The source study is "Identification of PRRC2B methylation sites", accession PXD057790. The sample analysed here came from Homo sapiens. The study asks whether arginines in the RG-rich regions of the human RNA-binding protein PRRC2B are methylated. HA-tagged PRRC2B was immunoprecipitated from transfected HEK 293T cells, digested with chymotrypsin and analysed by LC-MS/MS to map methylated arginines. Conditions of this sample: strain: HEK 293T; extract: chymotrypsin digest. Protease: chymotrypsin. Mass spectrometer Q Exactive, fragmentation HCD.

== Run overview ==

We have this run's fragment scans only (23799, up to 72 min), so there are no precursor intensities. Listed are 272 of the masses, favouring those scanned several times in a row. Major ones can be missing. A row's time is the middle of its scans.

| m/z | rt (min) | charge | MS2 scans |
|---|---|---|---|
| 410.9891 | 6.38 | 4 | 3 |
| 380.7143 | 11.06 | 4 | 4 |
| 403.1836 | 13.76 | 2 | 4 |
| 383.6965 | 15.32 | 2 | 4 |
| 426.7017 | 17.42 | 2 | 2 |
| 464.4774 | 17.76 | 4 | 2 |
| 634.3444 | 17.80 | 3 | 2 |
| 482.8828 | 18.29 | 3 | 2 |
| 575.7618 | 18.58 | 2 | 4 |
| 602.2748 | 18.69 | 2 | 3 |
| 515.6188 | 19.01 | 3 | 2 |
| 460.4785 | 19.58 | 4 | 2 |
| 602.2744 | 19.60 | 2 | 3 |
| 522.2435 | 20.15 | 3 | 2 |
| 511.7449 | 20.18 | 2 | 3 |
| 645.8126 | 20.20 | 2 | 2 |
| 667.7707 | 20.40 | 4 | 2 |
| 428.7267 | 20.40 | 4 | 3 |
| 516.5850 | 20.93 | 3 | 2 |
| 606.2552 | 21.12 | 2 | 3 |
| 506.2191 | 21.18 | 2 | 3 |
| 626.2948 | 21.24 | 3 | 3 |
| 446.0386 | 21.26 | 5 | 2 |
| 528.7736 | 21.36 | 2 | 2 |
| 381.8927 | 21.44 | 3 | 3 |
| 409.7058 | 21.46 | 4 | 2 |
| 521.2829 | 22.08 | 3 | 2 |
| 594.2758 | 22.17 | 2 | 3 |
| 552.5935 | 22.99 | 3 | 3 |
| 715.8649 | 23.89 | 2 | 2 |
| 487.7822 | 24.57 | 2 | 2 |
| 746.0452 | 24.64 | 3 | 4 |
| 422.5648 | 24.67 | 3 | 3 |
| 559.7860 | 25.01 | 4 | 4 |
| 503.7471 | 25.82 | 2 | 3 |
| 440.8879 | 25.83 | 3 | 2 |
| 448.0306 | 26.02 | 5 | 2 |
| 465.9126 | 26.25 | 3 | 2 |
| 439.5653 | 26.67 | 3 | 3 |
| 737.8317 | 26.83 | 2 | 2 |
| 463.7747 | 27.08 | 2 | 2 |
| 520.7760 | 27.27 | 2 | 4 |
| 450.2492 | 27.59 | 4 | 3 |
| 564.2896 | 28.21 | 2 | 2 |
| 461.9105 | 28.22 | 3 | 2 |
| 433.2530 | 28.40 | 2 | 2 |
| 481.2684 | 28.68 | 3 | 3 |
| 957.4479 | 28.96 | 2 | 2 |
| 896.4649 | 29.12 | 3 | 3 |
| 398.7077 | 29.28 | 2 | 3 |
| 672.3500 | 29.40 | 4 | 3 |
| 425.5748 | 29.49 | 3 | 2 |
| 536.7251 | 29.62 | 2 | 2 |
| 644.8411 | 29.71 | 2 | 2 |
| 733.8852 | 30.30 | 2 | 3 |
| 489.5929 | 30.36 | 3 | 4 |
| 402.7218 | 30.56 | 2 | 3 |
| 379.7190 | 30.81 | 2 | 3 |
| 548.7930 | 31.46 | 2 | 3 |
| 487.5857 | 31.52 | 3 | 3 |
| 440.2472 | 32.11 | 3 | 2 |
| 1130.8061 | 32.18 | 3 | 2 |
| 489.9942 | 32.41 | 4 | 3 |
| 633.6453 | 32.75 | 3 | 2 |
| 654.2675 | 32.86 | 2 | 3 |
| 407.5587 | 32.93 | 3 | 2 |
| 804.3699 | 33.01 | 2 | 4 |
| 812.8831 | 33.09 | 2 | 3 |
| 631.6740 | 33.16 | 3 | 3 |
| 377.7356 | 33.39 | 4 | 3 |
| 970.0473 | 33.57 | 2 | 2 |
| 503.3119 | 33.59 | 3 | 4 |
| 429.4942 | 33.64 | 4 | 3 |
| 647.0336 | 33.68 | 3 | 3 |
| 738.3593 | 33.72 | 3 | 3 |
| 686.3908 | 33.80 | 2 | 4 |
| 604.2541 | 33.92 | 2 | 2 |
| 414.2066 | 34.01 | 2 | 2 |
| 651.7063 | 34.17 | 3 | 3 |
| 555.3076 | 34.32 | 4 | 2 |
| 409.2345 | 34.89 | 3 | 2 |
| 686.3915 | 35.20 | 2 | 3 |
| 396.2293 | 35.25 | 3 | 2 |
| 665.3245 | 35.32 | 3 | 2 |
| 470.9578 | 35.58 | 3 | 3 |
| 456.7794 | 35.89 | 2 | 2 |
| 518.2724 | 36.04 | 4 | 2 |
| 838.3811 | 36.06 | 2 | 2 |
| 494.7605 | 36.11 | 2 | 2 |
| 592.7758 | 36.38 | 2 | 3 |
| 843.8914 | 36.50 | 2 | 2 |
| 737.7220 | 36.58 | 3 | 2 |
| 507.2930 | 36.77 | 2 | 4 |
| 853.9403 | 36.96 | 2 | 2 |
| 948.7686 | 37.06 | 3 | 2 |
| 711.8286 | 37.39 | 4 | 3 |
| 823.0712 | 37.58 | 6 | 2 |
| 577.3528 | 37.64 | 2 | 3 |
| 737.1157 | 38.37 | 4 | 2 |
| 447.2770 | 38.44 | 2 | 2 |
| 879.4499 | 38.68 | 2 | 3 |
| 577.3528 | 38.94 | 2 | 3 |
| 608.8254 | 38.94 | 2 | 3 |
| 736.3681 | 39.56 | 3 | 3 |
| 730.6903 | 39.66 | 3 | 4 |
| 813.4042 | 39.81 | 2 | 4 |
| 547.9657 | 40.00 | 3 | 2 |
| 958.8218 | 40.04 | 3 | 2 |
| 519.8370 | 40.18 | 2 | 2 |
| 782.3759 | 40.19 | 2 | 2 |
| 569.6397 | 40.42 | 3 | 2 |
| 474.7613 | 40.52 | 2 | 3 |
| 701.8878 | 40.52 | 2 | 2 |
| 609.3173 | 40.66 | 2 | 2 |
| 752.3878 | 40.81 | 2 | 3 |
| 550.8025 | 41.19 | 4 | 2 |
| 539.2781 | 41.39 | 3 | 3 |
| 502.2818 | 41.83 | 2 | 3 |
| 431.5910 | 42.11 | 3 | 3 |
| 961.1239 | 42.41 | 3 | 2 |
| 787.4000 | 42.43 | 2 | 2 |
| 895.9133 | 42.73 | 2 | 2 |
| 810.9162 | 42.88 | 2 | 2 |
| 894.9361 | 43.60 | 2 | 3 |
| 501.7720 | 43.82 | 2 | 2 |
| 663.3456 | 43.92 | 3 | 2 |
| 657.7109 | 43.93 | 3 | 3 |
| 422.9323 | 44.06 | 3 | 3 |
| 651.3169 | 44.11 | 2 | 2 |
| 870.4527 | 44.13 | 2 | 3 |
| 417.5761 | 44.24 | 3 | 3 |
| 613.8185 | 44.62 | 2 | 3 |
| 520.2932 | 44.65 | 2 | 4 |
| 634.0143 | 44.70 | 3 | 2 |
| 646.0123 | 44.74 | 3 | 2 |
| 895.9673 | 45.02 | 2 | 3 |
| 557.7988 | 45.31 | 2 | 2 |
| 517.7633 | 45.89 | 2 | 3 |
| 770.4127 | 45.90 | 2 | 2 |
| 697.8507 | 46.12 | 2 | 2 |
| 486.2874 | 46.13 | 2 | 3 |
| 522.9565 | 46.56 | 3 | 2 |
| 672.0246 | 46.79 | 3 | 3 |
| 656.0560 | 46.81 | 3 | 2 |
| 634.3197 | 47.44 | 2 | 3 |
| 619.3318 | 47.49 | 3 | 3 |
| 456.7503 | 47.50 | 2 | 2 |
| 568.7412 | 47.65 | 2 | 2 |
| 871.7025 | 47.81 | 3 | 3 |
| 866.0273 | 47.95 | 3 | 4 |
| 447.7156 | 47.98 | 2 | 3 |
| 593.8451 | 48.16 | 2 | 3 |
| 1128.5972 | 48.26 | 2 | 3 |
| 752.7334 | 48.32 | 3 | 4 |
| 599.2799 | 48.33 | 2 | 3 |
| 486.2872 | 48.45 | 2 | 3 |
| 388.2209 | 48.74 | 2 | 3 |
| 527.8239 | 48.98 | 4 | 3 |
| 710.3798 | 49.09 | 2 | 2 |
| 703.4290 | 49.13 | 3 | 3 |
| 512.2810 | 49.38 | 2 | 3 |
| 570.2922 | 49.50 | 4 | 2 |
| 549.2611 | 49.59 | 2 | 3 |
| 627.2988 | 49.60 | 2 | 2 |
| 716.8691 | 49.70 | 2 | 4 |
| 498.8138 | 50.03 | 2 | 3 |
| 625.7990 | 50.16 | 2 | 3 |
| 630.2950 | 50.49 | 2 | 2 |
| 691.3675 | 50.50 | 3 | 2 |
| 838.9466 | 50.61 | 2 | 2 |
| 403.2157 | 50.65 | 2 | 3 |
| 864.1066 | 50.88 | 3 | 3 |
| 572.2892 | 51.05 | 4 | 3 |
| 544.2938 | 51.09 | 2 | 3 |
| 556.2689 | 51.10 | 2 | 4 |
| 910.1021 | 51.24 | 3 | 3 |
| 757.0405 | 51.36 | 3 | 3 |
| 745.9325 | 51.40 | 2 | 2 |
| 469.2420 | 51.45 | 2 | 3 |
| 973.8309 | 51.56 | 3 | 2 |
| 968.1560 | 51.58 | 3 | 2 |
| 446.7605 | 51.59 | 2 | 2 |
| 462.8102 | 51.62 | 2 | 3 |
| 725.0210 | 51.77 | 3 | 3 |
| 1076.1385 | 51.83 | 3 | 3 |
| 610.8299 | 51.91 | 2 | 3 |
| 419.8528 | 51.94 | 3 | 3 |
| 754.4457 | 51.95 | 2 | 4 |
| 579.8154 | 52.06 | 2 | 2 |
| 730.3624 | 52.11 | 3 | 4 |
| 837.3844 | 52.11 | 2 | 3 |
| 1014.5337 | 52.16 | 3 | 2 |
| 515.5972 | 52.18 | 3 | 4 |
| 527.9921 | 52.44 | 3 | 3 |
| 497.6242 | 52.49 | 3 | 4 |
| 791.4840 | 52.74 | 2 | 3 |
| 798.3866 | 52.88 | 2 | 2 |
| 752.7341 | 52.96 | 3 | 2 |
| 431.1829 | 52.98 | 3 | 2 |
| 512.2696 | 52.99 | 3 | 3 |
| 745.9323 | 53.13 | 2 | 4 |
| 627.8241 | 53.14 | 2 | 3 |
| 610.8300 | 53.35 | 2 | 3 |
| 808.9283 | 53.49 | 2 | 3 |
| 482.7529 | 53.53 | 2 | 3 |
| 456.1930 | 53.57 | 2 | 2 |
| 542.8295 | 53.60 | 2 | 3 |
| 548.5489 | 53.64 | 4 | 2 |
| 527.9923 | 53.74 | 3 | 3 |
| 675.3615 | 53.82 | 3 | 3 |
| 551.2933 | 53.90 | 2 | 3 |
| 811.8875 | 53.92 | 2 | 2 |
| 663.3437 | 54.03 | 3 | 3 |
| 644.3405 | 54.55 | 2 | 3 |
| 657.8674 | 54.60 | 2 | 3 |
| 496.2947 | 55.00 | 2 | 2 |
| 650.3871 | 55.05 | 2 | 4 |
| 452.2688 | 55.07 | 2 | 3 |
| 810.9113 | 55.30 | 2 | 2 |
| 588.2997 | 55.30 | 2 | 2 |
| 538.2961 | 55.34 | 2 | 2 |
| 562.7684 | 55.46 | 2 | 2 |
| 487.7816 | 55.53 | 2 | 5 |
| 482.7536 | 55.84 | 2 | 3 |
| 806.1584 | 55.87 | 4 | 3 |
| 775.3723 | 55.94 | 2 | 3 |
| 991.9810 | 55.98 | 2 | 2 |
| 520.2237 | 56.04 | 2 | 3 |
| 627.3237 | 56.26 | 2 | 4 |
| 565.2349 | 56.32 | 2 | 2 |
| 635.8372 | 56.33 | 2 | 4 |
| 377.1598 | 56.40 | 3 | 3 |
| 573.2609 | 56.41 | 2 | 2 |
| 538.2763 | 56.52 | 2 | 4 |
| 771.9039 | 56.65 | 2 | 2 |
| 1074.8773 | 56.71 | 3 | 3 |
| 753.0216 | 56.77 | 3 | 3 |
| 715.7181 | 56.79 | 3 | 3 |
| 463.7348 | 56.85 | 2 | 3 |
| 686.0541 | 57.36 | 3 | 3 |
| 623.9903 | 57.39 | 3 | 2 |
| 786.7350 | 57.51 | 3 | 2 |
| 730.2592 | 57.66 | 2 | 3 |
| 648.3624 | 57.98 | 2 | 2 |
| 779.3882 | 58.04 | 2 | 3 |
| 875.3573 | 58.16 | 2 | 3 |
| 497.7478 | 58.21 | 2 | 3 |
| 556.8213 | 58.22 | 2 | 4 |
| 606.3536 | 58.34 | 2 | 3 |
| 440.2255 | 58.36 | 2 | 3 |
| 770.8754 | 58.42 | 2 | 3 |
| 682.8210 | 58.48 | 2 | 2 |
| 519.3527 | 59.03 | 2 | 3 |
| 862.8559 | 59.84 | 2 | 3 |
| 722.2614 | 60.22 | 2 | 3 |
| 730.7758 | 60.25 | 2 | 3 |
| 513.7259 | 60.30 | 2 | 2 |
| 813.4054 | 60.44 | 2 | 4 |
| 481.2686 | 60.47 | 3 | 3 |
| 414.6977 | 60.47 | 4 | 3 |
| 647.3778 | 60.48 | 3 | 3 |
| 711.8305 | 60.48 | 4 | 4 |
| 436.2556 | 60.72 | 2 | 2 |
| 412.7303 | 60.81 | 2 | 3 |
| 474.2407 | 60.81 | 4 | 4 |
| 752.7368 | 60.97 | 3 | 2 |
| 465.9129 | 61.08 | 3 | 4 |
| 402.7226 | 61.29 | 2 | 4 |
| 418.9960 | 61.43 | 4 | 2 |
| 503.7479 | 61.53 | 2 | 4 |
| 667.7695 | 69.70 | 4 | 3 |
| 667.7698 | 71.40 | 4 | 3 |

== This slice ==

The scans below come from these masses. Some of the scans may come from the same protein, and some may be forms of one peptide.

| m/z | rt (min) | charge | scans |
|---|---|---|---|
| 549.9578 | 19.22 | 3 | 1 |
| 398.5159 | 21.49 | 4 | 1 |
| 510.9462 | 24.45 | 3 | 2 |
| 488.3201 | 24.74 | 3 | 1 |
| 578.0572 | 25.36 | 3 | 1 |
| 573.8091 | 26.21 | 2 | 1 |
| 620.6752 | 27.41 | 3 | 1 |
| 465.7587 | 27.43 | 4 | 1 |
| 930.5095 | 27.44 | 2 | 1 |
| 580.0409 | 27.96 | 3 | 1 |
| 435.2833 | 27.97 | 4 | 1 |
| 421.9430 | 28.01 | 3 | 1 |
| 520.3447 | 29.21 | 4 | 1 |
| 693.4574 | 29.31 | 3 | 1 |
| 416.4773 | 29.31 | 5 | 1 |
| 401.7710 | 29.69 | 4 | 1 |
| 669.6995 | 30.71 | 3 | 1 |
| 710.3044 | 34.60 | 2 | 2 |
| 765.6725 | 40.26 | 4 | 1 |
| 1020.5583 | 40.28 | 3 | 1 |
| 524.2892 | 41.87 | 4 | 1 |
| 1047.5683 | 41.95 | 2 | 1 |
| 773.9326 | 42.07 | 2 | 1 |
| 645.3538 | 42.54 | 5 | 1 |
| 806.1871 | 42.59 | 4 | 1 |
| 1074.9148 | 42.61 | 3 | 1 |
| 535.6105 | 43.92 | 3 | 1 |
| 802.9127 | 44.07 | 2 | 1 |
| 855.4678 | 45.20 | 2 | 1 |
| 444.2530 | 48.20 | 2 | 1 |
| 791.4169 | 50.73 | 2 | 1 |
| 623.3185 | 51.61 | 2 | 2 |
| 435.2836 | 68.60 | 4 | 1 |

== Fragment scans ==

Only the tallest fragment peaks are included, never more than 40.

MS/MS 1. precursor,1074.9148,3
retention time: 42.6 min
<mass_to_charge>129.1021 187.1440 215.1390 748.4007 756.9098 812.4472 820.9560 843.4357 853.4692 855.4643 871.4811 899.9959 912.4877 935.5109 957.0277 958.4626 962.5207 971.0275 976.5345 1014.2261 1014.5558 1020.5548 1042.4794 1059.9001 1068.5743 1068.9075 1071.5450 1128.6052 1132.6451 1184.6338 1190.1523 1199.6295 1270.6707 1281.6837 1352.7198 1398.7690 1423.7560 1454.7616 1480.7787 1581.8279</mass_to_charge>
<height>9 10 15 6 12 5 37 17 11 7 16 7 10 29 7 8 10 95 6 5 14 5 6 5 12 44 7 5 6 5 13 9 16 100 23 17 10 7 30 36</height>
Plausible peptides: {"TLVSEQTRVNAAKNKTGAAPIIDVVRSGYY picked at isotope +1": "near certain"}
Ions assigned:
187.1440,a2
215.1390,b2
748.4007,b14-NH3++
756.9098,b14++
812.4472,b15-NH3++
820.9560,b15++
843.4357,y7
855.4643,y16++
871.4811,b16++
899.9959,b17++
912.4877,y17++
935.5109,b18++
958.4626,y8
962.5207,b19-NH3++
971.0275,b19++
976.5345,y18++
1014.5558,b9
1068.5743,precursor-H2O+++
1068.9075,precursor-NH3+++
1071.5450,y9
1128.6052,b10
1132.6451,b22++
1184.6338,y10
1190.1523,b23++
1199.6295,b11
1270.6707,b12
1281.6837,y11
1352.7198,y12
1398.7690,b13
1423.7560,y13
1454.7616,y27++
1480.7787,y14
1581.8279,y15

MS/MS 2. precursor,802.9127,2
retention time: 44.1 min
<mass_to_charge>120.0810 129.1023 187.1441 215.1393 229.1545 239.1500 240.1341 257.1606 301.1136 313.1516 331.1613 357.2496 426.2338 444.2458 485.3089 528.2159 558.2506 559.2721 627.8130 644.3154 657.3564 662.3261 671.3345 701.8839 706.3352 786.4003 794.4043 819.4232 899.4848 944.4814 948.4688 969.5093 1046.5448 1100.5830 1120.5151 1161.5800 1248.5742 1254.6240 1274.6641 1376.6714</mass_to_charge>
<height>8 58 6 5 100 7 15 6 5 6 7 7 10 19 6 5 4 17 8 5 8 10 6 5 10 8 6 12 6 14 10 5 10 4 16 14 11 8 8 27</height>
Plausible peptides: {"SDKLDFLEGDQKPL": "near certain"}
Ions assigned:
120.0810,imm F
229.1545,y2
257.1606,internal-QK
301.1136,internal-GDQ
313.1516,b3-H2O
331.1613,b3
357.2496,y3
426.2338,b4-H2O
444.2458,b4
485.3089,y4
559.2721,b5
657.3564,y6
701.8839,y12++
706.3352,b6
786.4003,y7
794.4043,precursor-NH3++
819.4232,b7
899.4848,y8
948.4688,b8
1046.5448,y9
1120.5151,b10
1161.5800,y10
1248.5742,b11
1274.6641,y11
1376.6714,b12
Looks chimeric with: GSGGQKFPPLGGGGGIGY (2+, m/z 803.40): b7 662.3261, y11 944.4814, b10 969.5093, b15 1254.6240

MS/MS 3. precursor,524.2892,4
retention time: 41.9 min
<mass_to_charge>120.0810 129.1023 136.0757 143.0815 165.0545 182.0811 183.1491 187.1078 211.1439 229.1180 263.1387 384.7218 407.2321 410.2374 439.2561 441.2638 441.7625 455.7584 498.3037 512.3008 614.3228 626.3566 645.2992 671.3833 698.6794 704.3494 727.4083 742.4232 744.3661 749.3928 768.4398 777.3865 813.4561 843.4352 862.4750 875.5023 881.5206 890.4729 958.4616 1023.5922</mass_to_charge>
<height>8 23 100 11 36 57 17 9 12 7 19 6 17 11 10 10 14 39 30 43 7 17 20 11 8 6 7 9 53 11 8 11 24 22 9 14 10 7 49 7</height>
Plausible peptides: {"AAKNKTGAAPIIDVVRSGYY": "near certain"}
Ions assigned:
136.0757,imm Y
143.0815,b2
182.0811,y1
183.1491,internal-PI-CO
211.1439,internal-PI
229.1180,internal-ID
407.2321,b9++
439.2561,internal-PIID
455.7584,b10++
512.3008,b11++
626.3566,b13++
645.2992,y5
671.3833,b7
742.4232,b8
744.3661,y6
813.4561,b9
843.4352,y7
875.5023,b18++
958.4616,y8
1023.5922,b11

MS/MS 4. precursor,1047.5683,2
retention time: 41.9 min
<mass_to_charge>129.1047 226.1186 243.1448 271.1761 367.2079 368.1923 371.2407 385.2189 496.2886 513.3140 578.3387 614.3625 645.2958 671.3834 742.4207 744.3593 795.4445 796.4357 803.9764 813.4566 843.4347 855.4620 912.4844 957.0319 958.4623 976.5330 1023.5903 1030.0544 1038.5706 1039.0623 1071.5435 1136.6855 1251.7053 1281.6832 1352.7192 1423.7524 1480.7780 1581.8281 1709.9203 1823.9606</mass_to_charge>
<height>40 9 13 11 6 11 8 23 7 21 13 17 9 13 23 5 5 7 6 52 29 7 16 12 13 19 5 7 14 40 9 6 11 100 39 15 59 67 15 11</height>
Same neutral mass as scan 3, at another charge and at about the same time. Recurring here: that scan's b7, b8, b9, b11, y5, y6, y7 and y8.
Plausible peptides: {"AAKNKTGAAPIIDVVRSGYY": "near certain"}
Ions assigned:
243.1448,internal-KN
271.1761,b3
367.2079,b4-H2O
368.1923,b4-NH3
371.2407,internal-KNK
385.2189,b4
496.2886,b5-NH3
513.3140,b5
614.3625,b6
645.2958,y5
671.3834,b7
742.4207,b8
744.3593,y6
795.4445,b9-H2O
796.4357,b9-NH3
813.4566,b9
843.4347,y7
855.4620,y16++
912.4844,y17++
957.0319,b19++
958.4623,y8
976.5330,y18++
1023.5903,b11
1038.5706,precursor-H2O++
1039.0623,precursor-NH3++
1071.5435,y9
1136.6855,b12
1251.7053,b13
1281.6832,y11
1352.7192,y12
1423.7524,y13
1480.7780,y14
1581.8281,y15
1709.9203,y16
1823.9606,y17

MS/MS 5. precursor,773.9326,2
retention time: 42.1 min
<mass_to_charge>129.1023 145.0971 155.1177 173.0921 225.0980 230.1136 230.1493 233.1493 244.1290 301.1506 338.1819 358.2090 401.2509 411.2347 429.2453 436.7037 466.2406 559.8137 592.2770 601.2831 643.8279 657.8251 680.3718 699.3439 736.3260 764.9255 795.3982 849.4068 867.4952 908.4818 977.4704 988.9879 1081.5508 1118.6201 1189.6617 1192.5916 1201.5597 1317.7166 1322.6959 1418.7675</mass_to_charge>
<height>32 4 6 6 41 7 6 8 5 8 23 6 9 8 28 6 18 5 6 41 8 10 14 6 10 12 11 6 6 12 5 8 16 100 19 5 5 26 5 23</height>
Plausible peptides: {"KTGAAPIIDVVRSGY": "near certain"}
Ions assigned:
230.1136,internal-TGA
230.1493,b2
301.1506,internal-TGAA
358.2090,b4
401.2509,a5
411.2347,b5-H2O
429.2453,b5
559.8137,y10++
680.3718,y6
764.9255,precursor-H2O++
795.3982,y7
867.4952,b9
908.4818,y8
1118.6201,y10
1189.6617,y11
1317.7166,y13
1418.7675,y14

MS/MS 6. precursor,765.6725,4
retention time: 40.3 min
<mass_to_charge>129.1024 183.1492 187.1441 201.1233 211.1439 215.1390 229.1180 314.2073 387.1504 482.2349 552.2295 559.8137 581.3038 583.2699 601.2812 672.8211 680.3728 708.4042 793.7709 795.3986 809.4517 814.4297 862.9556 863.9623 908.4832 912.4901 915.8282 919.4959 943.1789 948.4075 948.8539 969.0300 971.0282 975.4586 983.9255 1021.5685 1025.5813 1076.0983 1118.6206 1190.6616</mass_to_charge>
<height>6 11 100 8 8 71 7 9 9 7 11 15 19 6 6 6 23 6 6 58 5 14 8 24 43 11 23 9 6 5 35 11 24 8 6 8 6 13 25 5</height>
Plausible peptides: {"TLVSEQTRVNAAKNKTGAAPIIDVVRSGY picked at isotope +1": "very likely"}
Ions assigned:
183.1492,internal-PI-CO
187.1441,a2
201.1233,internal-ID-CO
211.1439,internal-PI
215.1390,b2
229.1180,internal-ID
314.2073,b3
482.2349,y4
559.8137,y10++
581.3038,y5
680.3728,y6
793.7709,b23+++
795.3986,y7
908.4832,y8
915.8282,y26+++
948.8539,y27+++
971.0282,b19++
1021.5685,y9
1076.0983,b21++
1118.6206,y10

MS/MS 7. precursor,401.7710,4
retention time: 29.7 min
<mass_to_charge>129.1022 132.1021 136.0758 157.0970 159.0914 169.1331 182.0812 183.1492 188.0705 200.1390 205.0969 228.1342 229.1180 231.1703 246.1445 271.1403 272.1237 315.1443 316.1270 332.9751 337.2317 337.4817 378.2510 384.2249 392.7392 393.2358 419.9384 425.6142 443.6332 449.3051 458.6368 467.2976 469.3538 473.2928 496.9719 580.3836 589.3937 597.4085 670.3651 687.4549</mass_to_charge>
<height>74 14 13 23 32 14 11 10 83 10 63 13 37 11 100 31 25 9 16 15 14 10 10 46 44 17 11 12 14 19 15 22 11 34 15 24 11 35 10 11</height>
Plausible peptides: {"KVLGKGKLPKQPVIV": "toss-up"}
Ions assigned:
231.1703,y2
425.6142,b12+++
458.6368,b13+++
580.3836,b11-H2O++
589.3937,b11++
687.4549,b13++

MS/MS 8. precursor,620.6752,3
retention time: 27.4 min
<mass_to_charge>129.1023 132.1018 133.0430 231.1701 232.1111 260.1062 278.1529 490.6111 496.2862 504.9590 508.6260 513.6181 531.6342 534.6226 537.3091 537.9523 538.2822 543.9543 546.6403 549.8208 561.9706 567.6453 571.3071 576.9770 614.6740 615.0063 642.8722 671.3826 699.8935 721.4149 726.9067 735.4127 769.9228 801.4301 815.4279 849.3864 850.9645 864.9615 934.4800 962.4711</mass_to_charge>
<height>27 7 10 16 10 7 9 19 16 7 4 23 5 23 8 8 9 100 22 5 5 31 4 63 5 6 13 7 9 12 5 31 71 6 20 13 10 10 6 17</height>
Plausible peptides: {"SRRAEEKIKSVGGAC(cam)VL": "very likely"}
Ions assigned:
132.1018,y1
133.0430,imm C(cam)
231.1701,y2
549.8208,b9++
614.6740,precursor-H2O+++
615.0063,precursor-H2O+++ iso1
642.8722,b11++
671.3826,b12++
699.8935,b13++
735.4127,b14++
815.4279,b15++
864.9615,b16++

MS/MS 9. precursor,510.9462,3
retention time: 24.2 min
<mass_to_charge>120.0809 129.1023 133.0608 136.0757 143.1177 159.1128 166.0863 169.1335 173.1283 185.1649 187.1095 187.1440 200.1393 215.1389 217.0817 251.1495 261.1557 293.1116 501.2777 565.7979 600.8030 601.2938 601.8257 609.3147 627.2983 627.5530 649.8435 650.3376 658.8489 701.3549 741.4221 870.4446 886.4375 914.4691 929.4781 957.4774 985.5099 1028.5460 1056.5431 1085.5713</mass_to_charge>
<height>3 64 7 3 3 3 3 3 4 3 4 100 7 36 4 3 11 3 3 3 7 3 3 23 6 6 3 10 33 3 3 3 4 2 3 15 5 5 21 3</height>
Plausible peptides: {"TLVSEQTRVNAAKN": "very likely"}
Ions assigned:
133.0608,y1
159.1128,internal-VS-CO
187.1095,internal-VS
187.1440,a2
200.1393,internal-AK
215.1389,b2
217.0817,internal-SE
261.1557,y2
501.2777,y9++
565.7979,y10++
600.8030,y11-NH3++
609.3147,y11++
649.8435,y12-H2O++
650.3376,y12-NH3++
658.8489,y12++

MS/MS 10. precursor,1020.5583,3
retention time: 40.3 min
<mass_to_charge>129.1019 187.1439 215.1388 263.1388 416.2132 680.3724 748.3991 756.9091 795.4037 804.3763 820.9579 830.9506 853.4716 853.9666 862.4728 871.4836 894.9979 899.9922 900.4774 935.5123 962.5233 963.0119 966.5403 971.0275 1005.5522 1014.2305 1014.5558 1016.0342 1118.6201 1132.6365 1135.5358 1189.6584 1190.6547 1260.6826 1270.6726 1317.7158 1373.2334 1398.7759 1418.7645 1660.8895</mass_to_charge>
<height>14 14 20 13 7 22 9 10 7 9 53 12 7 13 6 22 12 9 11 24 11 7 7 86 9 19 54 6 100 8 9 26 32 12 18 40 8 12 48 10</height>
Plausible peptides: {"TLVSEQTRVNAAKNKTGAAPIIDVVRSGY picked at isotope +1": "very likely"}
Ions assigned:
187.1439,a2
215.1388,b2
680.3724,y6
748.3991,b14-NH3++
756.9091,b14++
795.4037,y7
820.9579,b15++
830.9506,y16++
862.4728,b16-H2O++
871.4836,b16++
894.9979,y17++
899.9922,b17++
935.5123,b18++
962.5233,b19-NH3++
971.0275,b19++
1014.2305,precursor-H2O+++
1014.5558,b9
1118.6201,y10
1132.6365,b22++
1189.6584,y11
1190.6547,y11 iso1
1260.6826,y12
1270.6726,b12
1317.7158,y13
1373.2334,y26++
1398.7759,b13
1418.7645,y14
1660.8895,y16

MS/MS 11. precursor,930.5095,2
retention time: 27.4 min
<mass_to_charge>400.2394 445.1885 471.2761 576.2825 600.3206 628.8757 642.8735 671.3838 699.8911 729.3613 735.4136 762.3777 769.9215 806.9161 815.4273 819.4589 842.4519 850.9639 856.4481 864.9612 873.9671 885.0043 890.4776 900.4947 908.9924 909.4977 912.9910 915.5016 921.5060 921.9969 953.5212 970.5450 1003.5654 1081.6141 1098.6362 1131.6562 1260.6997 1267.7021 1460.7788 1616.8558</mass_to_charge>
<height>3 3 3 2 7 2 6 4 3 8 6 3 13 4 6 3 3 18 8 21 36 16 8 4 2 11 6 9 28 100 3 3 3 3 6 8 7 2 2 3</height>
Same neutral mass as scan 8, in a different charge state and at about the same time. The peaks in common include that scan's b11++, b12++, b13++, b14++, b15++ and b16++.
Plausible peptides: {"SRRAEEKIKSVGGAC(cam)VL": "near certain"}
Ions assigned:
400.2394,b3
471.2761,b4
576.2825,y6
600.3206,b5
642.8735,b11++
671.3838,b12++
699.8911,b13++
729.3613,b6
735.4136,b14++
762.3777,y8
806.9161,b15-NH3++
815.4273,b15++
856.4481,b16-NH3++
864.9612,b16++
890.4776,y9
921.5060,precursor-H2O++
921.9969,precursor-NH3++
953.5212,b8-NH3
970.5450,b8
1003.5654,y10
1081.6141,b9-NH3
1098.6362,b9
1131.6562,y11
1260.6997,y12
1267.7021,b11-NH3
1460.7788,y14

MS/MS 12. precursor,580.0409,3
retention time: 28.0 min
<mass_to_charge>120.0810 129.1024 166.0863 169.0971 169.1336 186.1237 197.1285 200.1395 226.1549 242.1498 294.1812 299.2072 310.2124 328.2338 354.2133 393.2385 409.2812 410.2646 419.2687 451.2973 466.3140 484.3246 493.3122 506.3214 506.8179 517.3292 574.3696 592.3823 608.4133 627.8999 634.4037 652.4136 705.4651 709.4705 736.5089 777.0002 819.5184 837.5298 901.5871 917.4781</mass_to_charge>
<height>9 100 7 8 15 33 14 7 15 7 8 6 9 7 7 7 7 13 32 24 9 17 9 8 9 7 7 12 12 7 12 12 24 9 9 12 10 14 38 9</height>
Plausible peptides: {"GKGKLPKQPVIVKAKF": "near certain"}
Ions assigned:
120.0810,imm F
166.0863,y1
169.0971,b2-NH3
169.1336,internal-PV-CO
186.1237,b2
197.1285,internal-PV
200.1395,internal-KA
226.1549,internal-PK
294.1812,y2
299.2072,internal-GKL
310.2124,internal-PVI
328.2338,internal-KAK
354.2133,b4-NH3
409.2812,internal-PVIV
410.2646,b8-H2O++
419.2687,b8++
451.2973,y8++
466.3140,b5-H2O
484.3246,b5
493.3122,y4
506.8179,y9-NH3++
517.3292,b10++
574.3696,precursor-NH3+++
592.3823,y5
608.4133,internal-PVIVKA
627.8999,y11++
705.4651,y6
709.4705,b7
777.0002,y14++
819.5184,b8-H2O
837.5298,b8
901.5871,y8

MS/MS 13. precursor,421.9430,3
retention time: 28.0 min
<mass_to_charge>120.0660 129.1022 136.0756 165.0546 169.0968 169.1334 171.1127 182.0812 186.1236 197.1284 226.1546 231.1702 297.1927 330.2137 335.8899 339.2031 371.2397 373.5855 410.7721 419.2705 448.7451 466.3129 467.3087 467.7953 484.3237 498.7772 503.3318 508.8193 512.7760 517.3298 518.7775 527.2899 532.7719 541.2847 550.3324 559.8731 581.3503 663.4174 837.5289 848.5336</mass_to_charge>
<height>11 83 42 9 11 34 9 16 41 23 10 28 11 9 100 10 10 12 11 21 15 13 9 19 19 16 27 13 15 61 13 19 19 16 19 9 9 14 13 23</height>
Relative to scan 12, this peptide measures about 474.29 Da lighter. Recurring here: scan 12's b2, b5, b8, b8++ and b10++. Shifted by that mass: scan 12's y6 to 231.1702 (y2 here).
Plausible peptides: {"GKGKLPKQPVIV": "near certain"}
Ions assigned:
169.0968,b2-NH3
186.1236,b2
231.1702,y2
371.2397,b4
419.2705,b8++
466.3129,b5-H2O
467.7953,b9++
484.3237,b5
508.8193,b10-NH3++
517.3298,b10++
550.3324,internal-PKQPV
663.4174,internal-PKQPVI
837.5289,b8

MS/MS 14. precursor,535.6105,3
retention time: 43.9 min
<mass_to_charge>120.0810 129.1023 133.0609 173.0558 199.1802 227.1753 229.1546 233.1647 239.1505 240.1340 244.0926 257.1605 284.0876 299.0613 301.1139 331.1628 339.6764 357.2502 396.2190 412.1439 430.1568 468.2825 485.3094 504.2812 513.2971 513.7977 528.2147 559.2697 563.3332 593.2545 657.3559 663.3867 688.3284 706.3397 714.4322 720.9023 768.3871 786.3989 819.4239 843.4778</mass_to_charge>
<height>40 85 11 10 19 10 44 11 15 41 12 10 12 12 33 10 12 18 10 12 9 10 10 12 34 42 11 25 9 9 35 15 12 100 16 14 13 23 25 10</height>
The same neutral mass as scan 2, in a different charge state and at about the same time. Shared peaks include that scan's b5, b6, b7, y2, y3, y4, y6 and y7.
Plausible peptides: {"SDKLDFLEGDQKPL": "near certain"}
Ions assigned:
120.0810,imm F
173.0558,internal-GD
229.1546,y2
244.0926,internal-DQ
257.1605,internal-QK
301.1139,internal-GDQ
331.1628,b3
357.2502,y3
430.1568,internal-EGDQ
468.2825,y4-NH3
485.3094,y4
504.2812,internal-KLDF
559.2697,b5
657.3559,y6
688.3284,b6-H2O
706.3397,b6
768.3871,y7-H2O
786.3989,y7
819.4239,b7

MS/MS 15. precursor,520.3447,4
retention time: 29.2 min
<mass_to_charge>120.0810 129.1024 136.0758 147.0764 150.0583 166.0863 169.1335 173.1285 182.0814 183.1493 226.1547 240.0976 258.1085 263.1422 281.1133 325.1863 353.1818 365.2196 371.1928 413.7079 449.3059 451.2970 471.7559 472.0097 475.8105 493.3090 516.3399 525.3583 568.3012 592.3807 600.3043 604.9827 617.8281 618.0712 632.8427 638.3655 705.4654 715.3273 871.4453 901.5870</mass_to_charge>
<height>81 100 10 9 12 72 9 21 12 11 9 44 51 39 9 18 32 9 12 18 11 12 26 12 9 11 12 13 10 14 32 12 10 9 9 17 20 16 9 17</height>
Against scan 12, this peptide measures about 340.25 Da heavier. The peaks in common include that scan's y1, y4, y5, y6, y8 and y8++.
Plausible peptides: {"KVLGKGKLPKQPVIVKAKF": "very likely"}
Ions assigned:
120.0810,imm F
166.0863,y1
325.1863,internal-QPV
365.2196,y3
451.2970,y8++
493.3090,y4
525.3583,b10++
592.3807,y5
705.4654,y6
901.5870,y8

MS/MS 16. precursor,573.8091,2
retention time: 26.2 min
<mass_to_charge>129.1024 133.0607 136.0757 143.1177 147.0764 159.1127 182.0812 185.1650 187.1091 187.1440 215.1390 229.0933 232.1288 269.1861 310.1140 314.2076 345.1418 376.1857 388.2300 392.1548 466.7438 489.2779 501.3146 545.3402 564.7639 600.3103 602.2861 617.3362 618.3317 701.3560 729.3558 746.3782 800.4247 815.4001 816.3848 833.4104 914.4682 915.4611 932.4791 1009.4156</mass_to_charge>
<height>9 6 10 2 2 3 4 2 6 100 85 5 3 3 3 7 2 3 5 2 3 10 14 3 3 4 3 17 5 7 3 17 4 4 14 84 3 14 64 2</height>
Compared with scan 9, this peptide measures about 384.21 Da lighter. Shared peaks include scan 9's b2 and y1. Shifted by that mass, divided by the ion's charge: scan 9's y12++ to 466.7438 (y8++ here).
Plausible peptides: {"TLVSEQTRVN": "near certain"}
Ions assigned:
133.0607,y1
159.1127,internal-VS-CO
187.1091,internal-VS
187.1440,a2
215.1390,b2
232.1288,y2
314.2076,b3
345.1418,internal-SEQ
388.2300,y3
466.7438,y8++
489.2779,y4
600.3103,y5-NH3
617.3362,y5
729.3558,y6-NH3
746.3782,y6
815.4001,y7-H2O
816.3848,y7-NH3
833.4104,y7
914.4682,y8-H2O
915.4611,y8-NH3
932.4791,y8

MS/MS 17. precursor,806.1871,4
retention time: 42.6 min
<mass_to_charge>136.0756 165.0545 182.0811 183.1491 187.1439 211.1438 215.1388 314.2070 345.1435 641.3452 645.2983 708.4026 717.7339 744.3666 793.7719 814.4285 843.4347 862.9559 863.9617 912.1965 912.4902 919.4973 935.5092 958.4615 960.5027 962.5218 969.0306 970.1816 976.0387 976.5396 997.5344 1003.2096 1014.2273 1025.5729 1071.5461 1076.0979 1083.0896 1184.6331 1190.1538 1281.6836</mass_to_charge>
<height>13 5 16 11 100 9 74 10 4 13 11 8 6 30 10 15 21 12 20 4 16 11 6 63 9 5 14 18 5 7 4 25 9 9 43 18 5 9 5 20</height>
Compared with scan 3, this peptide measures about 1127.59 Da heavier. Shared peaks include that scan's y1, y5, y6, y7 and y8. Moved by the same mass, divided by the ion's charge: that scan's b11++ to 1076.0979 (b21++ here), b13++ to 1190.1538 (b23++ here).
Plausible peptides: {"TLVSEQTRVNAAKNKTGAAPIIDVVRSGYY": "very likely"}
Ions assigned:
136.0756,imm Y
182.0811,y1
183.1491,internal-PI-CO
187.1439,a2
211.1438,internal-PI
215.1388,b2
314.2070,b3
345.1435,y2
641.3452,y11++
645.2983,y5
717.7339,b21+++
744.3666,y6
793.7719,b23+++
843.4347,y7
912.4902,y17++
935.5092,b18++
958.4615,y8
962.5218,b19-NH3++
970.1816,y27+++
976.5396,y18++
997.5344,b9-NH3
1003.2096,y28+++
1014.2273,b29+++
1071.5461,y9
1076.0979,b21++
1184.6331,y10
1190.1538,b23++
1281.6836,y11

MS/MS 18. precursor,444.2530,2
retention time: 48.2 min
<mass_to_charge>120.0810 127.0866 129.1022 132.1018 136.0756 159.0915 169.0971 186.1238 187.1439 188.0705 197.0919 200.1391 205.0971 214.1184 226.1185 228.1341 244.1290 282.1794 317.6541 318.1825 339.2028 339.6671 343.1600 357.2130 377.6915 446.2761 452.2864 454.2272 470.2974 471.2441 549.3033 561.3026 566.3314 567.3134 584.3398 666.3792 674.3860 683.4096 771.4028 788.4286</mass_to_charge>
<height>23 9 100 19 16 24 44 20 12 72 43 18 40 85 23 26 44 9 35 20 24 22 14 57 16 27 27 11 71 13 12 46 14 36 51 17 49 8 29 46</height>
Plausible peptides: {"VNLDKLW": "near certain"}
Ions assigned:
159.0915,imm W
186.1238,a2
197.0919,b2-NH3
205.0971,y1
214.1184,b2
318.1825,y2
343.1600,internal-NLD
357.2130,internal-LDK
446.2761,y3
470.2974,internal-LDKL
561.3026,y4
666.3792,b6-NH3
674.3860,y5
683.4096,b6
771.4028,y6-NH3
788.4286,y6

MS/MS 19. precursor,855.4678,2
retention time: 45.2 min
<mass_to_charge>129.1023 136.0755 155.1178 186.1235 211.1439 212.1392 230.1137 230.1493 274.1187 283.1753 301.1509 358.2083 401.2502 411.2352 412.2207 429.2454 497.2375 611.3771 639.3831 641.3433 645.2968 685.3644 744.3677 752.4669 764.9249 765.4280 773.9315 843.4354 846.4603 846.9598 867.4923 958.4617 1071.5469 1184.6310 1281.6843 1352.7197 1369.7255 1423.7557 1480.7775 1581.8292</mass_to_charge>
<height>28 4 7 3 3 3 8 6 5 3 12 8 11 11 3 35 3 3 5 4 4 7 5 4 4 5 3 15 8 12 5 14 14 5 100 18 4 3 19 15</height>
Relative to scan 5, the neutral mass is about 163.07 Da heavier. Shared peaks include that scan's b2, b4, b5 and b9. Moved by the same mass, divided by the ion's charge: scan 5's y6 to 843.4354 (y7 here), y7 to 958.4617 (y8 here), y8 to 1071.5469 (y9 here), y10 to 1281.6843 (y11 here), y10++ to 641.3433 (y11++ here).
Plausible peptides: {"KTGAAPIIDVVRSGYY": "near certain"}
Ions assigned:
136.0755,imm Y
211.1439,internal-PI
212.1392,b2-H2O
230.1137,internal-TGA
230.1493,b2
301.1509,internal-TGAA
358.2083,b4
401.2502,a5
411.2352,b5-H2O
412.2207,b5-NH3
429.2454,b5
639.3831,b7
641.3433,y11++
645.2968,y5
744.3677,y6
752.4669,b8
764.9249,b15++
765.4280,b15++ iso1
843.4354,y7
846.4603,precursor-H2O++
846.9598,precursor-H2O++ iso1
867.4923,b9
958.4617,y8
1071.5469,y9
1184.6310,y10
1281.6843,y11
1352.7197,y12
1423.7557,y13
1480.7775,y14
1581.8292,y15

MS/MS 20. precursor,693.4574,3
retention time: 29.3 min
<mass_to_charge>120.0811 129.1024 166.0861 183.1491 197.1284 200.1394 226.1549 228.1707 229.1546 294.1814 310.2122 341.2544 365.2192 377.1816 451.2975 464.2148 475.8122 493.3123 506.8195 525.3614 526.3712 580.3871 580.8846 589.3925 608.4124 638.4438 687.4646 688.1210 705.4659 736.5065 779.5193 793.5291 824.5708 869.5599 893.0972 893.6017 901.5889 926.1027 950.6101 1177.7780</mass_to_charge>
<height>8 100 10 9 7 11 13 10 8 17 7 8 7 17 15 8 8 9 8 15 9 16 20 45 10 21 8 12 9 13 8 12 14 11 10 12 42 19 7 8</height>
The same neutral mass as scan 15, at another charge and at about the same time. The peaks in common include that scan's b10++, y1, y3, y4, y6, y8 and y8++.
Plausible peptides: {"KVLGKGKLPKQPVIVKAKF": "near certain"}
Ions assigned:
120.0811,imm F
166.0861,y1
197.1284,internal-PV
200.1394,internal-KA
226.1549,internal-PK
228.1707,b2
294.1814,y2
310.2122,internal-PVI
341.2544,b3
365.2192,y3
451.2975,y8++
493.3123,y4
525.3614,b10++
526.3712,b5
580.3871,b11-H2O++
580.8846,b11-NH3++
589.3925,b11++
608.4124,internal-PVIVKA
705.4659,y6
793.5291,b15++
824.5708,b8
869.5599,y16++
893.0972,b17++
893.6017,b17++ iso1
901.5889,y8
926.1027,y17++
1177.7780,b11

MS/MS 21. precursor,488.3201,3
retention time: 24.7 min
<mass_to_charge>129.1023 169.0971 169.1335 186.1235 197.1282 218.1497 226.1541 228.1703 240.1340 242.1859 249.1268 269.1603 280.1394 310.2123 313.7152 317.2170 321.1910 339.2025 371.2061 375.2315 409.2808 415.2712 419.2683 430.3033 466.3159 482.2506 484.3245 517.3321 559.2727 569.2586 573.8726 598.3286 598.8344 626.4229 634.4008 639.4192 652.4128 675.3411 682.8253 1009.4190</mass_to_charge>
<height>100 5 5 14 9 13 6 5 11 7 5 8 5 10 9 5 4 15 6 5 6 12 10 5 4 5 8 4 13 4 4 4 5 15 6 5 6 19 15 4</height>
Compared with scan 13, the neutral mass is about 199.13 Da heavier. Recurring here: that scan's b2, b5, b8++ and b10++. Shifted by that mass: scan 13's y2 to 430.3033 (y4 here).
Plausible peptides: {"GKGKLPKQPVIVKA": "very likely"}
Ions assigned:
169.0971,b2-NH3
186.1235,b2
218.1497,y2
310.2123,internal-PVI
313.7152,y6++
317.2170,y3
409.2808,internal-PVIV
419.2683,b8++
430.3033,y4
466.3159,b5-H2O
484.3245,b5
517.3321,b10++
573.8726,b11++
626.4229,y6
639.4192,y12++

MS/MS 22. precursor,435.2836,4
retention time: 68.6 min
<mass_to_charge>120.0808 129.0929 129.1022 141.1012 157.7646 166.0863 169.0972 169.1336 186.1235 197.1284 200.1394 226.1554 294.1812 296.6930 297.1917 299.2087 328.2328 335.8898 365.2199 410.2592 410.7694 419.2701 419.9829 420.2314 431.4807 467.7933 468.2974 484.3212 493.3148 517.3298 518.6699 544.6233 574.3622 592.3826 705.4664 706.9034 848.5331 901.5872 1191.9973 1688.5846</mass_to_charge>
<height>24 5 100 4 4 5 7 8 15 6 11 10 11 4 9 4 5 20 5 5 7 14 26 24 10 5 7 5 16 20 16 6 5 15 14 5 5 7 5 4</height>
The same neutral mass as scan 12, in a different charge state, but 41 min later. Shared peaks include that scan's b8++, b10++, y1, y2, y4, y5, y6 and y8.
Plausible peptides: {"GKGKLPKQPVIVKAKF": "near certain"}
Ions assigned:
120.0808,imm F
166.0863,y1
169.0972,b2-NH3
186.1235,b2
294.1812,y2
296.6930,y5++
299.2087,internal-GKL
328.2328,internal-KAK
365.2199,y3
410.2592,b8-H2O++
419.2701,b8++
467.7933,b9++
484.3212,b5
493.3148,y4
517.3298,b10++
592.3826,y5
705.4664,y6
901.5872,y8

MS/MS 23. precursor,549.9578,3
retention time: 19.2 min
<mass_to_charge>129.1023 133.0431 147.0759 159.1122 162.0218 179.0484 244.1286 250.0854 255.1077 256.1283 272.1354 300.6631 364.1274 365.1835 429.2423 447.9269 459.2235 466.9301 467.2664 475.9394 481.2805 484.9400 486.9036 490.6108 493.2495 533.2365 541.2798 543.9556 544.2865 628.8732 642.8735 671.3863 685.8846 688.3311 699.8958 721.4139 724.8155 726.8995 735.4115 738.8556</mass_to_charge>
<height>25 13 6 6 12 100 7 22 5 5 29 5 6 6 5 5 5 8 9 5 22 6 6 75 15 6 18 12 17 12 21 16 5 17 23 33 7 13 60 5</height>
Compared with scan 8, the neutral mass is about 212.15 Da lighter. Shared peaks include that scan's b11++, b12++, b13++ and b14++.
Plausible peptides: {"SRRAEEKIKSVGGAC(cam)": "very likely"}
Ions assigned:
133.0431,imm C(cam)
179.0484,y1
244.1286,internal-SVG
250.0854,y2
300.6631,b5++
364.1274,y4
365.1835,b6++
543.9556,precursor-H2O+++
544.2865,precursor-NH3+++
642.8735,b11++
671.3863,b12++
699.8958,b13++
726.8995,b14-NH3++
735.4115,b14++

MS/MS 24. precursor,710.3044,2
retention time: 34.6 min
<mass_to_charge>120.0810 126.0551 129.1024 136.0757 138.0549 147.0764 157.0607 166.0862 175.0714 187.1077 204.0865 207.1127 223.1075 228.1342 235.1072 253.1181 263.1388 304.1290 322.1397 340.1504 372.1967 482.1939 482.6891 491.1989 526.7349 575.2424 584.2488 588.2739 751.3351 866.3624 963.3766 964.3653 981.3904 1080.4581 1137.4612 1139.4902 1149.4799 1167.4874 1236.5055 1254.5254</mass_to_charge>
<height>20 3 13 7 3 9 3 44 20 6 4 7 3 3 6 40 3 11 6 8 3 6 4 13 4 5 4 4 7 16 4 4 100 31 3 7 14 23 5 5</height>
Plausible peptides: {"NTRESYDDVSSF": "near certain"}
Ions assigned:
120.0810,imm F
136.0757,imm Y
147.0764,internal-SS-CO
157.0607,internal-SS-H2O
166.0862,y1
175.0714,internal-SS
187.1077,internal-VS
235.1072,y2-H2O
253.1181,y2
322.1397,y3-H2O
340.1504,y3
372.1967,b3
482.1939,b8-H2O++
482.6891,b8-NH3++
491.1989,b8++
575.2424,b10-H2O++
584.2488,b10++
588.2739,b5
751.3351,b6
866.3624,b7
963.3766,b8-H2O
964.3653,b8-NH3
981.3904,b8
1080.4581,b9
1139.4902,a10
1149.4799,b10-H2O
1167.4874,b10
1236.5055,b11-H2O
1254.5254,b11

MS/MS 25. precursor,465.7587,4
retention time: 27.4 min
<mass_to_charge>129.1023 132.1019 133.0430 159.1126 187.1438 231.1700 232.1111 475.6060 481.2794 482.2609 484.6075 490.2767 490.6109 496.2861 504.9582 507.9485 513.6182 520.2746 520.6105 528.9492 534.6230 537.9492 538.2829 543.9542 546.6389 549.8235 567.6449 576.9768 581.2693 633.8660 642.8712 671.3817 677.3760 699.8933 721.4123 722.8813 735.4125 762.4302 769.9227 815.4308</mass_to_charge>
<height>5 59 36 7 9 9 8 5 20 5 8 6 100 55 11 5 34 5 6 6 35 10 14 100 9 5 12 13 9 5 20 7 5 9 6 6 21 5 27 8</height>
Same neutral mass as scan 11, in a different charge state and at about the same time. Shared peaks include that scan's b11++, b12++, b13++, b14++ and b15++.
Plausible peptides: {"SRRAEEKIKSVGGAC(cam)VL": "very likely"}
Ions assigned:
132.1019,y1
133.0430,imm C(cam)
231.1700,y2
490.6109,b14+++
543.9542,b15+++
549.8235,b9++
576.9768,b16+++
633.8660,b11-H2O++
642.8712,b11++
671.3817,b12++
699.8933,b13++
735.4125,b14++
815.4308,b15++

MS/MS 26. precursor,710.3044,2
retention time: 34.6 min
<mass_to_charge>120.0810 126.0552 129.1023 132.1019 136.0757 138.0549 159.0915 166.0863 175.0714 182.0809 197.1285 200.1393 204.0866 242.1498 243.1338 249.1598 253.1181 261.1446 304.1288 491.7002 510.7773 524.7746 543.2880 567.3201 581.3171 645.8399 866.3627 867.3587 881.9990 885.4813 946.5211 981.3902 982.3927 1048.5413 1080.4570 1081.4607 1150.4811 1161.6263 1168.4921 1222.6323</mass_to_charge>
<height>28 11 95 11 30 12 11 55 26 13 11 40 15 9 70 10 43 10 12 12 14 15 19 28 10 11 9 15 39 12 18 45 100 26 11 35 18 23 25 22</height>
Same precursor as scan 24 and at about the same time. The peaks in common include scan 24's b7, b8, b9, y1 and y2.
Plausible peptides: {"NTRESYDDVSSF": "very likely"}
Ions assigned:
120.0810,imm F
136.0757,imm Y
166.0863,y1
253.1181,y2
866.3627,b7
981.3902,b8
1080.4570,b9

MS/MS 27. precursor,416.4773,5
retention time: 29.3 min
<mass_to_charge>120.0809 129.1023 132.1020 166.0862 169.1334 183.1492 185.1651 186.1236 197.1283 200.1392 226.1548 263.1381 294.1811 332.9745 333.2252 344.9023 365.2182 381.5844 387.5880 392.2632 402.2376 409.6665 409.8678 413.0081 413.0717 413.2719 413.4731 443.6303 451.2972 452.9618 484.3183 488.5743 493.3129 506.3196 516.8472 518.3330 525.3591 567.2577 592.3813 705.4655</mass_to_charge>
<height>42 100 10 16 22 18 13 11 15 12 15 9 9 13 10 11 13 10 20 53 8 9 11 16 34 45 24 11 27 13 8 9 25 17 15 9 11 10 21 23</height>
The same neutral mass as scan 20, at another charge and at about the same time. The peaks in common include scan 20's b10++, y1, y2, y3, y4, y6 and y8++.
Plausible peptides: {"KVLGKGKLPKQPVIVKAKF": "near certain"}
Ions assigned:
120.0809,imm F
166.0862,y1
294.1811,y2
365.2182,y3
413.0717,precursor-NH3^5
413.2719,precursor-NH3^5 iso1
413.4731,precursor-NH3^5 iso2
451.2972,y8++
493.3129,y4
516.8472,b10-NH3++
518.3330,y14+++
525.3591,b10++
592.3813,y5
705.4655,y6

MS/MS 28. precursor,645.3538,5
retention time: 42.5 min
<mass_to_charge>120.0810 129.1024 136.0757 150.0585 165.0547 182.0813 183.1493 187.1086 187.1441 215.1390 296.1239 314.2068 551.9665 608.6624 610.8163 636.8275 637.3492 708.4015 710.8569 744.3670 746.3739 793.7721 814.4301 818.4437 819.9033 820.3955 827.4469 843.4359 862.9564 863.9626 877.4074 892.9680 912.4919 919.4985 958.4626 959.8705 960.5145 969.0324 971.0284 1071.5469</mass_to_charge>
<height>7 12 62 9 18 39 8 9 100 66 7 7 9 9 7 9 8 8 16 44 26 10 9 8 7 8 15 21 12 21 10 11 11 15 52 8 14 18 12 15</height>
Plausible peptides: {"TLVSEQTRVNAAKNKTGAAPIIDVVRSGYY picked at isotope +1": "very likely"}
Ions assigned:
136.0757,imm Y
182.0813,y1
187.1086,internal-VS
187.1441,a2
215.1390,b2
314.2068,b3
608.6624,y17+++
744.3670,y6
793.7721,b23+++
843.4359,y7
912.4919,y17++
958.4626,y8
959.8705,b28+++
971.0284,b19++
1071.5469,y9

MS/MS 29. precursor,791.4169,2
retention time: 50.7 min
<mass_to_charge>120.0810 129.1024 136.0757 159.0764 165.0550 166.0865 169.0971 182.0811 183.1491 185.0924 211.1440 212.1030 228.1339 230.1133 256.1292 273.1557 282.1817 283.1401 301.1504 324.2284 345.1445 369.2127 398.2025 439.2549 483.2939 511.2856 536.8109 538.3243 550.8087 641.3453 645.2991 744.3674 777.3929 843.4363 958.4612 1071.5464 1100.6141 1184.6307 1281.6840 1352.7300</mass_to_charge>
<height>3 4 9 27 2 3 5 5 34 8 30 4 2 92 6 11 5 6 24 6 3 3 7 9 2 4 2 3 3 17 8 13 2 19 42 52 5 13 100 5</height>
Compared with scan 19, the neutral mass is about 128.10 Da lighter. Recurring here: scan 19's y6, y7, y8, y9, y10, y11, y11++ and y12. Moved by the same mass: scan 19's b4 to 230.1133 (b3 here), b5 to 301.1504 (b4 here), b7 to 511.2856 (b6 here).
Plausible peptides: {"TGAAPIIDVVRSGYY": "near certain"}
Ions assigned:
136.0757,imm Y
159.0764,b2
169.0971,internal-AP
182.0811,y1
183.1491,internal-PI-CO
211.1440,internal-PI
212.1030,b3-H2O
230.1133,b3
273.1557,a4
282.1817,internal-API
283.1401,b4-H2O
301.1504,b4
324.2284,internal-PII
345.1445,y2
398.2025,b5
439.2549,internal-PIID
483.2939,a6
511.2856,b6
538.3243,internal-PIIDV
641.3453,y11++
645.2991,y5
744.3674,y6
843.4363,y7
958.4612,y8
1071.5464,y9
1184.6307,y10
1281.6840,y11
1352.7300,y12

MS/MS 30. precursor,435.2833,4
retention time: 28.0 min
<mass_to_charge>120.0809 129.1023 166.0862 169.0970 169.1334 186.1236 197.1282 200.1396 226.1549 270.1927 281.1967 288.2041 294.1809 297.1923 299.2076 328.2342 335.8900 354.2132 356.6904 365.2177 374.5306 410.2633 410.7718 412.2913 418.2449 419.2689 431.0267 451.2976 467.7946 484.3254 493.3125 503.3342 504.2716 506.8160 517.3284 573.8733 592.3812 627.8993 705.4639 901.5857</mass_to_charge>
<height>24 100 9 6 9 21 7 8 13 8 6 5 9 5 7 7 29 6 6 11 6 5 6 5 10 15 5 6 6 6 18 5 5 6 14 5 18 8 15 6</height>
Same precursor as scan 22, but 41 min earlier. Shared peaks include scan 22's b10++, y1, y2, y3, y4, y5, y6 and y8.
Plausible peptides: {"GKGKLPKQPVIVKAKF": "near certain"}
Ions assigned:
120.0809,imm F
166.0862,y1
169.0970,b2-NH3
169.1334,internal-PV-CO
186.1236,b2
197.1282,internal-PV
200.1396,internal-KA
226.1549,internal-PK
294.1809,y2
299.2076,internal-GKL
328.2342,internal-KAK
354.2132,b4-NH3
365.2177,y3
410.2633,b8-H2O++
412.2913,internal-IVKA
419.2689,b8++
431.0267,precursor-NH3++++
451.2976,y8++
467.7946,b9++
484.3254,b5
493.3125,y4
506.8160,y9-NH3++
517.3284,b10++
573.8733,b11++
592.3812,y5
627.8993,y11++
705.4639,y6
901.5857,y8

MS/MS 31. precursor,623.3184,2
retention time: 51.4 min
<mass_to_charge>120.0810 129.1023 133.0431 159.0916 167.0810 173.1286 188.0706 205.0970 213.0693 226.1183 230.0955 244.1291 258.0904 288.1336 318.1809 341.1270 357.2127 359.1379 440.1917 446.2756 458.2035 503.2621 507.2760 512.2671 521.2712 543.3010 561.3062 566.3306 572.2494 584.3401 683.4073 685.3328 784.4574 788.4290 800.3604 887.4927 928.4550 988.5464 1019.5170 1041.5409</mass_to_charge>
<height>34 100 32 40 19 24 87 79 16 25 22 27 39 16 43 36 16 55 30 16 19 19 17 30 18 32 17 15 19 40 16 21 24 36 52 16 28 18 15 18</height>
Against scan 18, the neutral mass is about 358.13 Da heavier. The peaks in common include that scan's y1, y2, y3, y4 and y6. Moved by the same mass: scan 18's b2 to 572.2494 (b5 here), b6 to 1041.5409 (b9 here).
Plausible peptides: {"C(cam)PTVNLDKLW": "near certain"}
Ions assigned:
133.0431,a1
159.0916,imm W
205.0970,y1
230.0955,a2
244.1291,internal-DK
258.0904,b2
318.1809,y2
341.1270,b3-H2O
357.2127,internal-LDK
359.1379,b3
440.1917,b4-H2O
446.2756,y3
458.2035,b4
512.2671,b9-H2O++
521.2712,b9++
543.3010,y9++
561.3062,y4
572.2494,b5
685.3328,b6
788.4290,y6
800.3604,b7
887.4927,y7
928.4550,b8
988.5464,y8
1041.5409,b9

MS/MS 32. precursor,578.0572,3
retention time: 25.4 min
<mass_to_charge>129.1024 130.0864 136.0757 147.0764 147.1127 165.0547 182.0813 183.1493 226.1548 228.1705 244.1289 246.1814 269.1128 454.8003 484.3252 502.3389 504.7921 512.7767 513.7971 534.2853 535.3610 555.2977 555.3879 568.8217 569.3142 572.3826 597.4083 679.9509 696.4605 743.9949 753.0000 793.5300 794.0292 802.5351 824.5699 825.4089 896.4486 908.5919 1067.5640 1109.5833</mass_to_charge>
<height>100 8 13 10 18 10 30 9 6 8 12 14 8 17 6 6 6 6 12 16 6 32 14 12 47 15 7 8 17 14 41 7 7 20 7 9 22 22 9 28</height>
Against scan 15, the neutral mass is about 346.20 Da lighter. Shifted by that mass: that scan's y4 to 147.1127 (y1 here), y5 to 246.1814 (y2 here), y8 to 555.3879 (y5 here).
Plausible peptides: {"KVLGKGKLPKQPVIVK": "very likely"}
Ions assigned:
129.1024,y1-H2O
130.0864,y1-NH3
147.1127,y1
228.1705,b2
246.1814,y2
454.8003,y8++
502.3389,y14+++
535.3610,y15+++
555.3879,y5
572.3826,precursor-NH3+++
696.4605,y13++
743.9949,b14++
753.0000,y14++
793.5300,b15++
794.0292,y15-NH3++
802.5351,y15++
824.5699,b8
908.5919,y8

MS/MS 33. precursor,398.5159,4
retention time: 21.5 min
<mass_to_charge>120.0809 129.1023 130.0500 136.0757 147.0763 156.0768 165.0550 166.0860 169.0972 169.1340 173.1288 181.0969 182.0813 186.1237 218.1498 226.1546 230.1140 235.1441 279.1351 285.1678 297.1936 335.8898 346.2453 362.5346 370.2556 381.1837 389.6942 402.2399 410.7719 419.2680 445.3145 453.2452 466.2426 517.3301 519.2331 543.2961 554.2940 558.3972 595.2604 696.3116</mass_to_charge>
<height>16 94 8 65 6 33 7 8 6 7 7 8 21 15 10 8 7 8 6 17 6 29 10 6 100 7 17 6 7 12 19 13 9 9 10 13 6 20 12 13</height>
Relative to scan 21, the neutral mass is about 128.10 Da heavier. Recurring here: that scan's b2, b8++ and b10++. Shifted by that mass: scan 21's y2 to 346.2453 (y3 here), y3 to 445.3145 (y4 here), y4 to 558.3972 (y5 here).
Plausible peptides: {"GKGKLPKQPVIVKAK": "very likely"}
Ions assigned:
129.1023,y1-H2O
169.0972,b2-NH3
186.1237,b2
218.1498,y2
346.2453,y3
419.2680,b8++
445.3145,y4
517.3301,b10++
558.3972,y5

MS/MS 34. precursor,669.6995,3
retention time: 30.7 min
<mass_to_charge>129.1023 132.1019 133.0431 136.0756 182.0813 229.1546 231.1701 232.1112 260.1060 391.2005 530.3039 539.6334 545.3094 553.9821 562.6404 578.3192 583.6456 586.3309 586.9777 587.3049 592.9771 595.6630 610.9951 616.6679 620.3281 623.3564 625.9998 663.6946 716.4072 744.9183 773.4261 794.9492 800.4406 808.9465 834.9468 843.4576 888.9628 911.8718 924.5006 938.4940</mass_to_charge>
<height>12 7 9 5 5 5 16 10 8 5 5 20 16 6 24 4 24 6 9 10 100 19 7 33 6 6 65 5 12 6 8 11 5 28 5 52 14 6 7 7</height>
Compared with scan 25, this peptide measures about 147.07 Da heavier. The peaks in common include scan 25's y1 and y2. Moved by the same mass, divided by the ion's charge: that scan's b9++ to 623.3564 (b10++ here), b11++ to 716.4072 (b12++ here), b12++ to 744.9183 (b13++ here), b13++ to 773.4261 (b14++ here), b14++ to 808.9465 (b15++ here).
Plausible peptides: {"FSRRAEEKIKSVGGAC(cam)VL": "very likely"}
Ions assigned:
132.1019,y1
133.0431,imm C(cam)
231.1701,y2
391.2005,y3
539.6334,y15+++
623.3564,b10++
663.6946,precursor-H2O+++
716.4072,b12++
744.9183,b13++
773.4261,b14++
800.4406,b15-NH3++
808.9465,b15++
888.9628,b16++
938.4940,b17++

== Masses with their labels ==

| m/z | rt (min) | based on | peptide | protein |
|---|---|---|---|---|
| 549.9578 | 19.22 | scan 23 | SRRAEEKIKSVGGAC(cam) | RPL27A |
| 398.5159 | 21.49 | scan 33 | GKGKLPKQPVIVKAK | RPL27A |
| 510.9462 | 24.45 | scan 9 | TLVSEQTRVNAAKN | RPL27A |
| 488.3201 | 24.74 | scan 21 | GKGKLPKQPVIVKA | RPL27A |
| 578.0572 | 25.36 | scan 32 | KVLGKGKLPKQPVIVK | RPL27A |
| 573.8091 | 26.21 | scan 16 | TLVSEQTRVN | RPL27A |
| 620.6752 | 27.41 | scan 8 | SRRAEEKIKSVGGAC(cam)VL | RPL27A |
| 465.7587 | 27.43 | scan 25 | SRRAEEKIKSVGGAC(cam)VL | RPL27A |
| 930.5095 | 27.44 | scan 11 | SRRAEEKIKSVGGAC(cam)VL | RPL27A |
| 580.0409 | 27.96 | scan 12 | GKGKLPKQPVIVKAKF | RPL27A |
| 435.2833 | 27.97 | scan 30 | GKGKLPKQPVIVKAKF | RPL27A |
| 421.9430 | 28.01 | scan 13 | GKGKLPKQPVIV | RPL27A |
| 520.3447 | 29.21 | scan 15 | KVLGKGKLPKQPVIVKAKF | RPL27A |
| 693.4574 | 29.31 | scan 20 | KVLGKGKLPKQPVIVKAKF | RPL27A |
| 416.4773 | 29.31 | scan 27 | KVLGKGKLPKQPVIVKAKF | RPL27A |
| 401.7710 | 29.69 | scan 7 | KVLGKGKLPKQPVIV (uncertain) | RPL27A, if the peptide is right |
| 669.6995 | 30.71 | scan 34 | FSRRAEEKIKSVGGAC(cam)VL | RPL27A |
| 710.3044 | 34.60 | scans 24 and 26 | NTRESYDDVSSF | EBNA1BP2 |
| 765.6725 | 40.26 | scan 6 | TLVSEQTRVNAAKNKTGAAPIIDVVRSGY picked at isotope +1 | RPL27A |
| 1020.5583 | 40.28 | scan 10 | TLVSEQTRVNAAKNKTGAAPIIDVVRSGY picked at isotope +1 | RPL27A |
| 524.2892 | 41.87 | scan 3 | AAKNKTGAAPIIDVVRSGYY | RPL27A |
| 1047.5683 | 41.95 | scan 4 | AAKNKTGAAPIIDVVRSGYY | RPL27A |
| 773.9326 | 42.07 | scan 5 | KTGAAPIIDVVRSGY | RPL27A |
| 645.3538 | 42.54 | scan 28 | TLVSEQTRVNAAKNKTGAAPIIDVVRSGYY picked at isotope +1 | RPL27A |
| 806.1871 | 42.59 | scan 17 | TLVSEQTRVNAAKNKTGAAPIIDVVRSGYY | RPL27A |
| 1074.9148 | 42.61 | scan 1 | TLVSEQTRVNAAKNKTGAAPIIDVVRSGYY picked at isotope +1 | RPL27A |
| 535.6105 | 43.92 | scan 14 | SDKLDFLEGDQKPL | EBNA1BP2 |
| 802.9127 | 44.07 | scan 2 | SDKLDFLEGDQKPL | EBNA1BP2 |
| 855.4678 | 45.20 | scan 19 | KTGAAPIIDVVRSGYY | RPL27A |
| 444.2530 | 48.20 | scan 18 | VNLDKLW | RPL27A |
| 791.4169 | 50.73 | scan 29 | TGAAPIIDVVRSGYY | RPL27A |
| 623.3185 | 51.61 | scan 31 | C(cam)PTVNLDKLW | RPL27A |
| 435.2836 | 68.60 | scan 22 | GKGKLPKQPVIVKAKF | RPL27A |

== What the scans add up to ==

- Scans 1, 3, 4, 5, 6, 8, 9, 10, 11, 12, 13, 15, 16, 17, 18, 19, 20, 21, 22, 23, 25, 27, 28, 29, 30, 31, 32, 33 and 34: 19 peptides of Large ribosomal subunit protein uL15 (RPL27A, P46776). These scans cover residues 70-146 of its 148 residues. Scan 7 may belong here too.
- Scans 2, 14, 24 and 26: 2 peptides of Probable rRNA-processing protein EBP2 (EBNA1BP2, Q99848). These scans cover residues 207-220 and 260-271 of its 306 residues.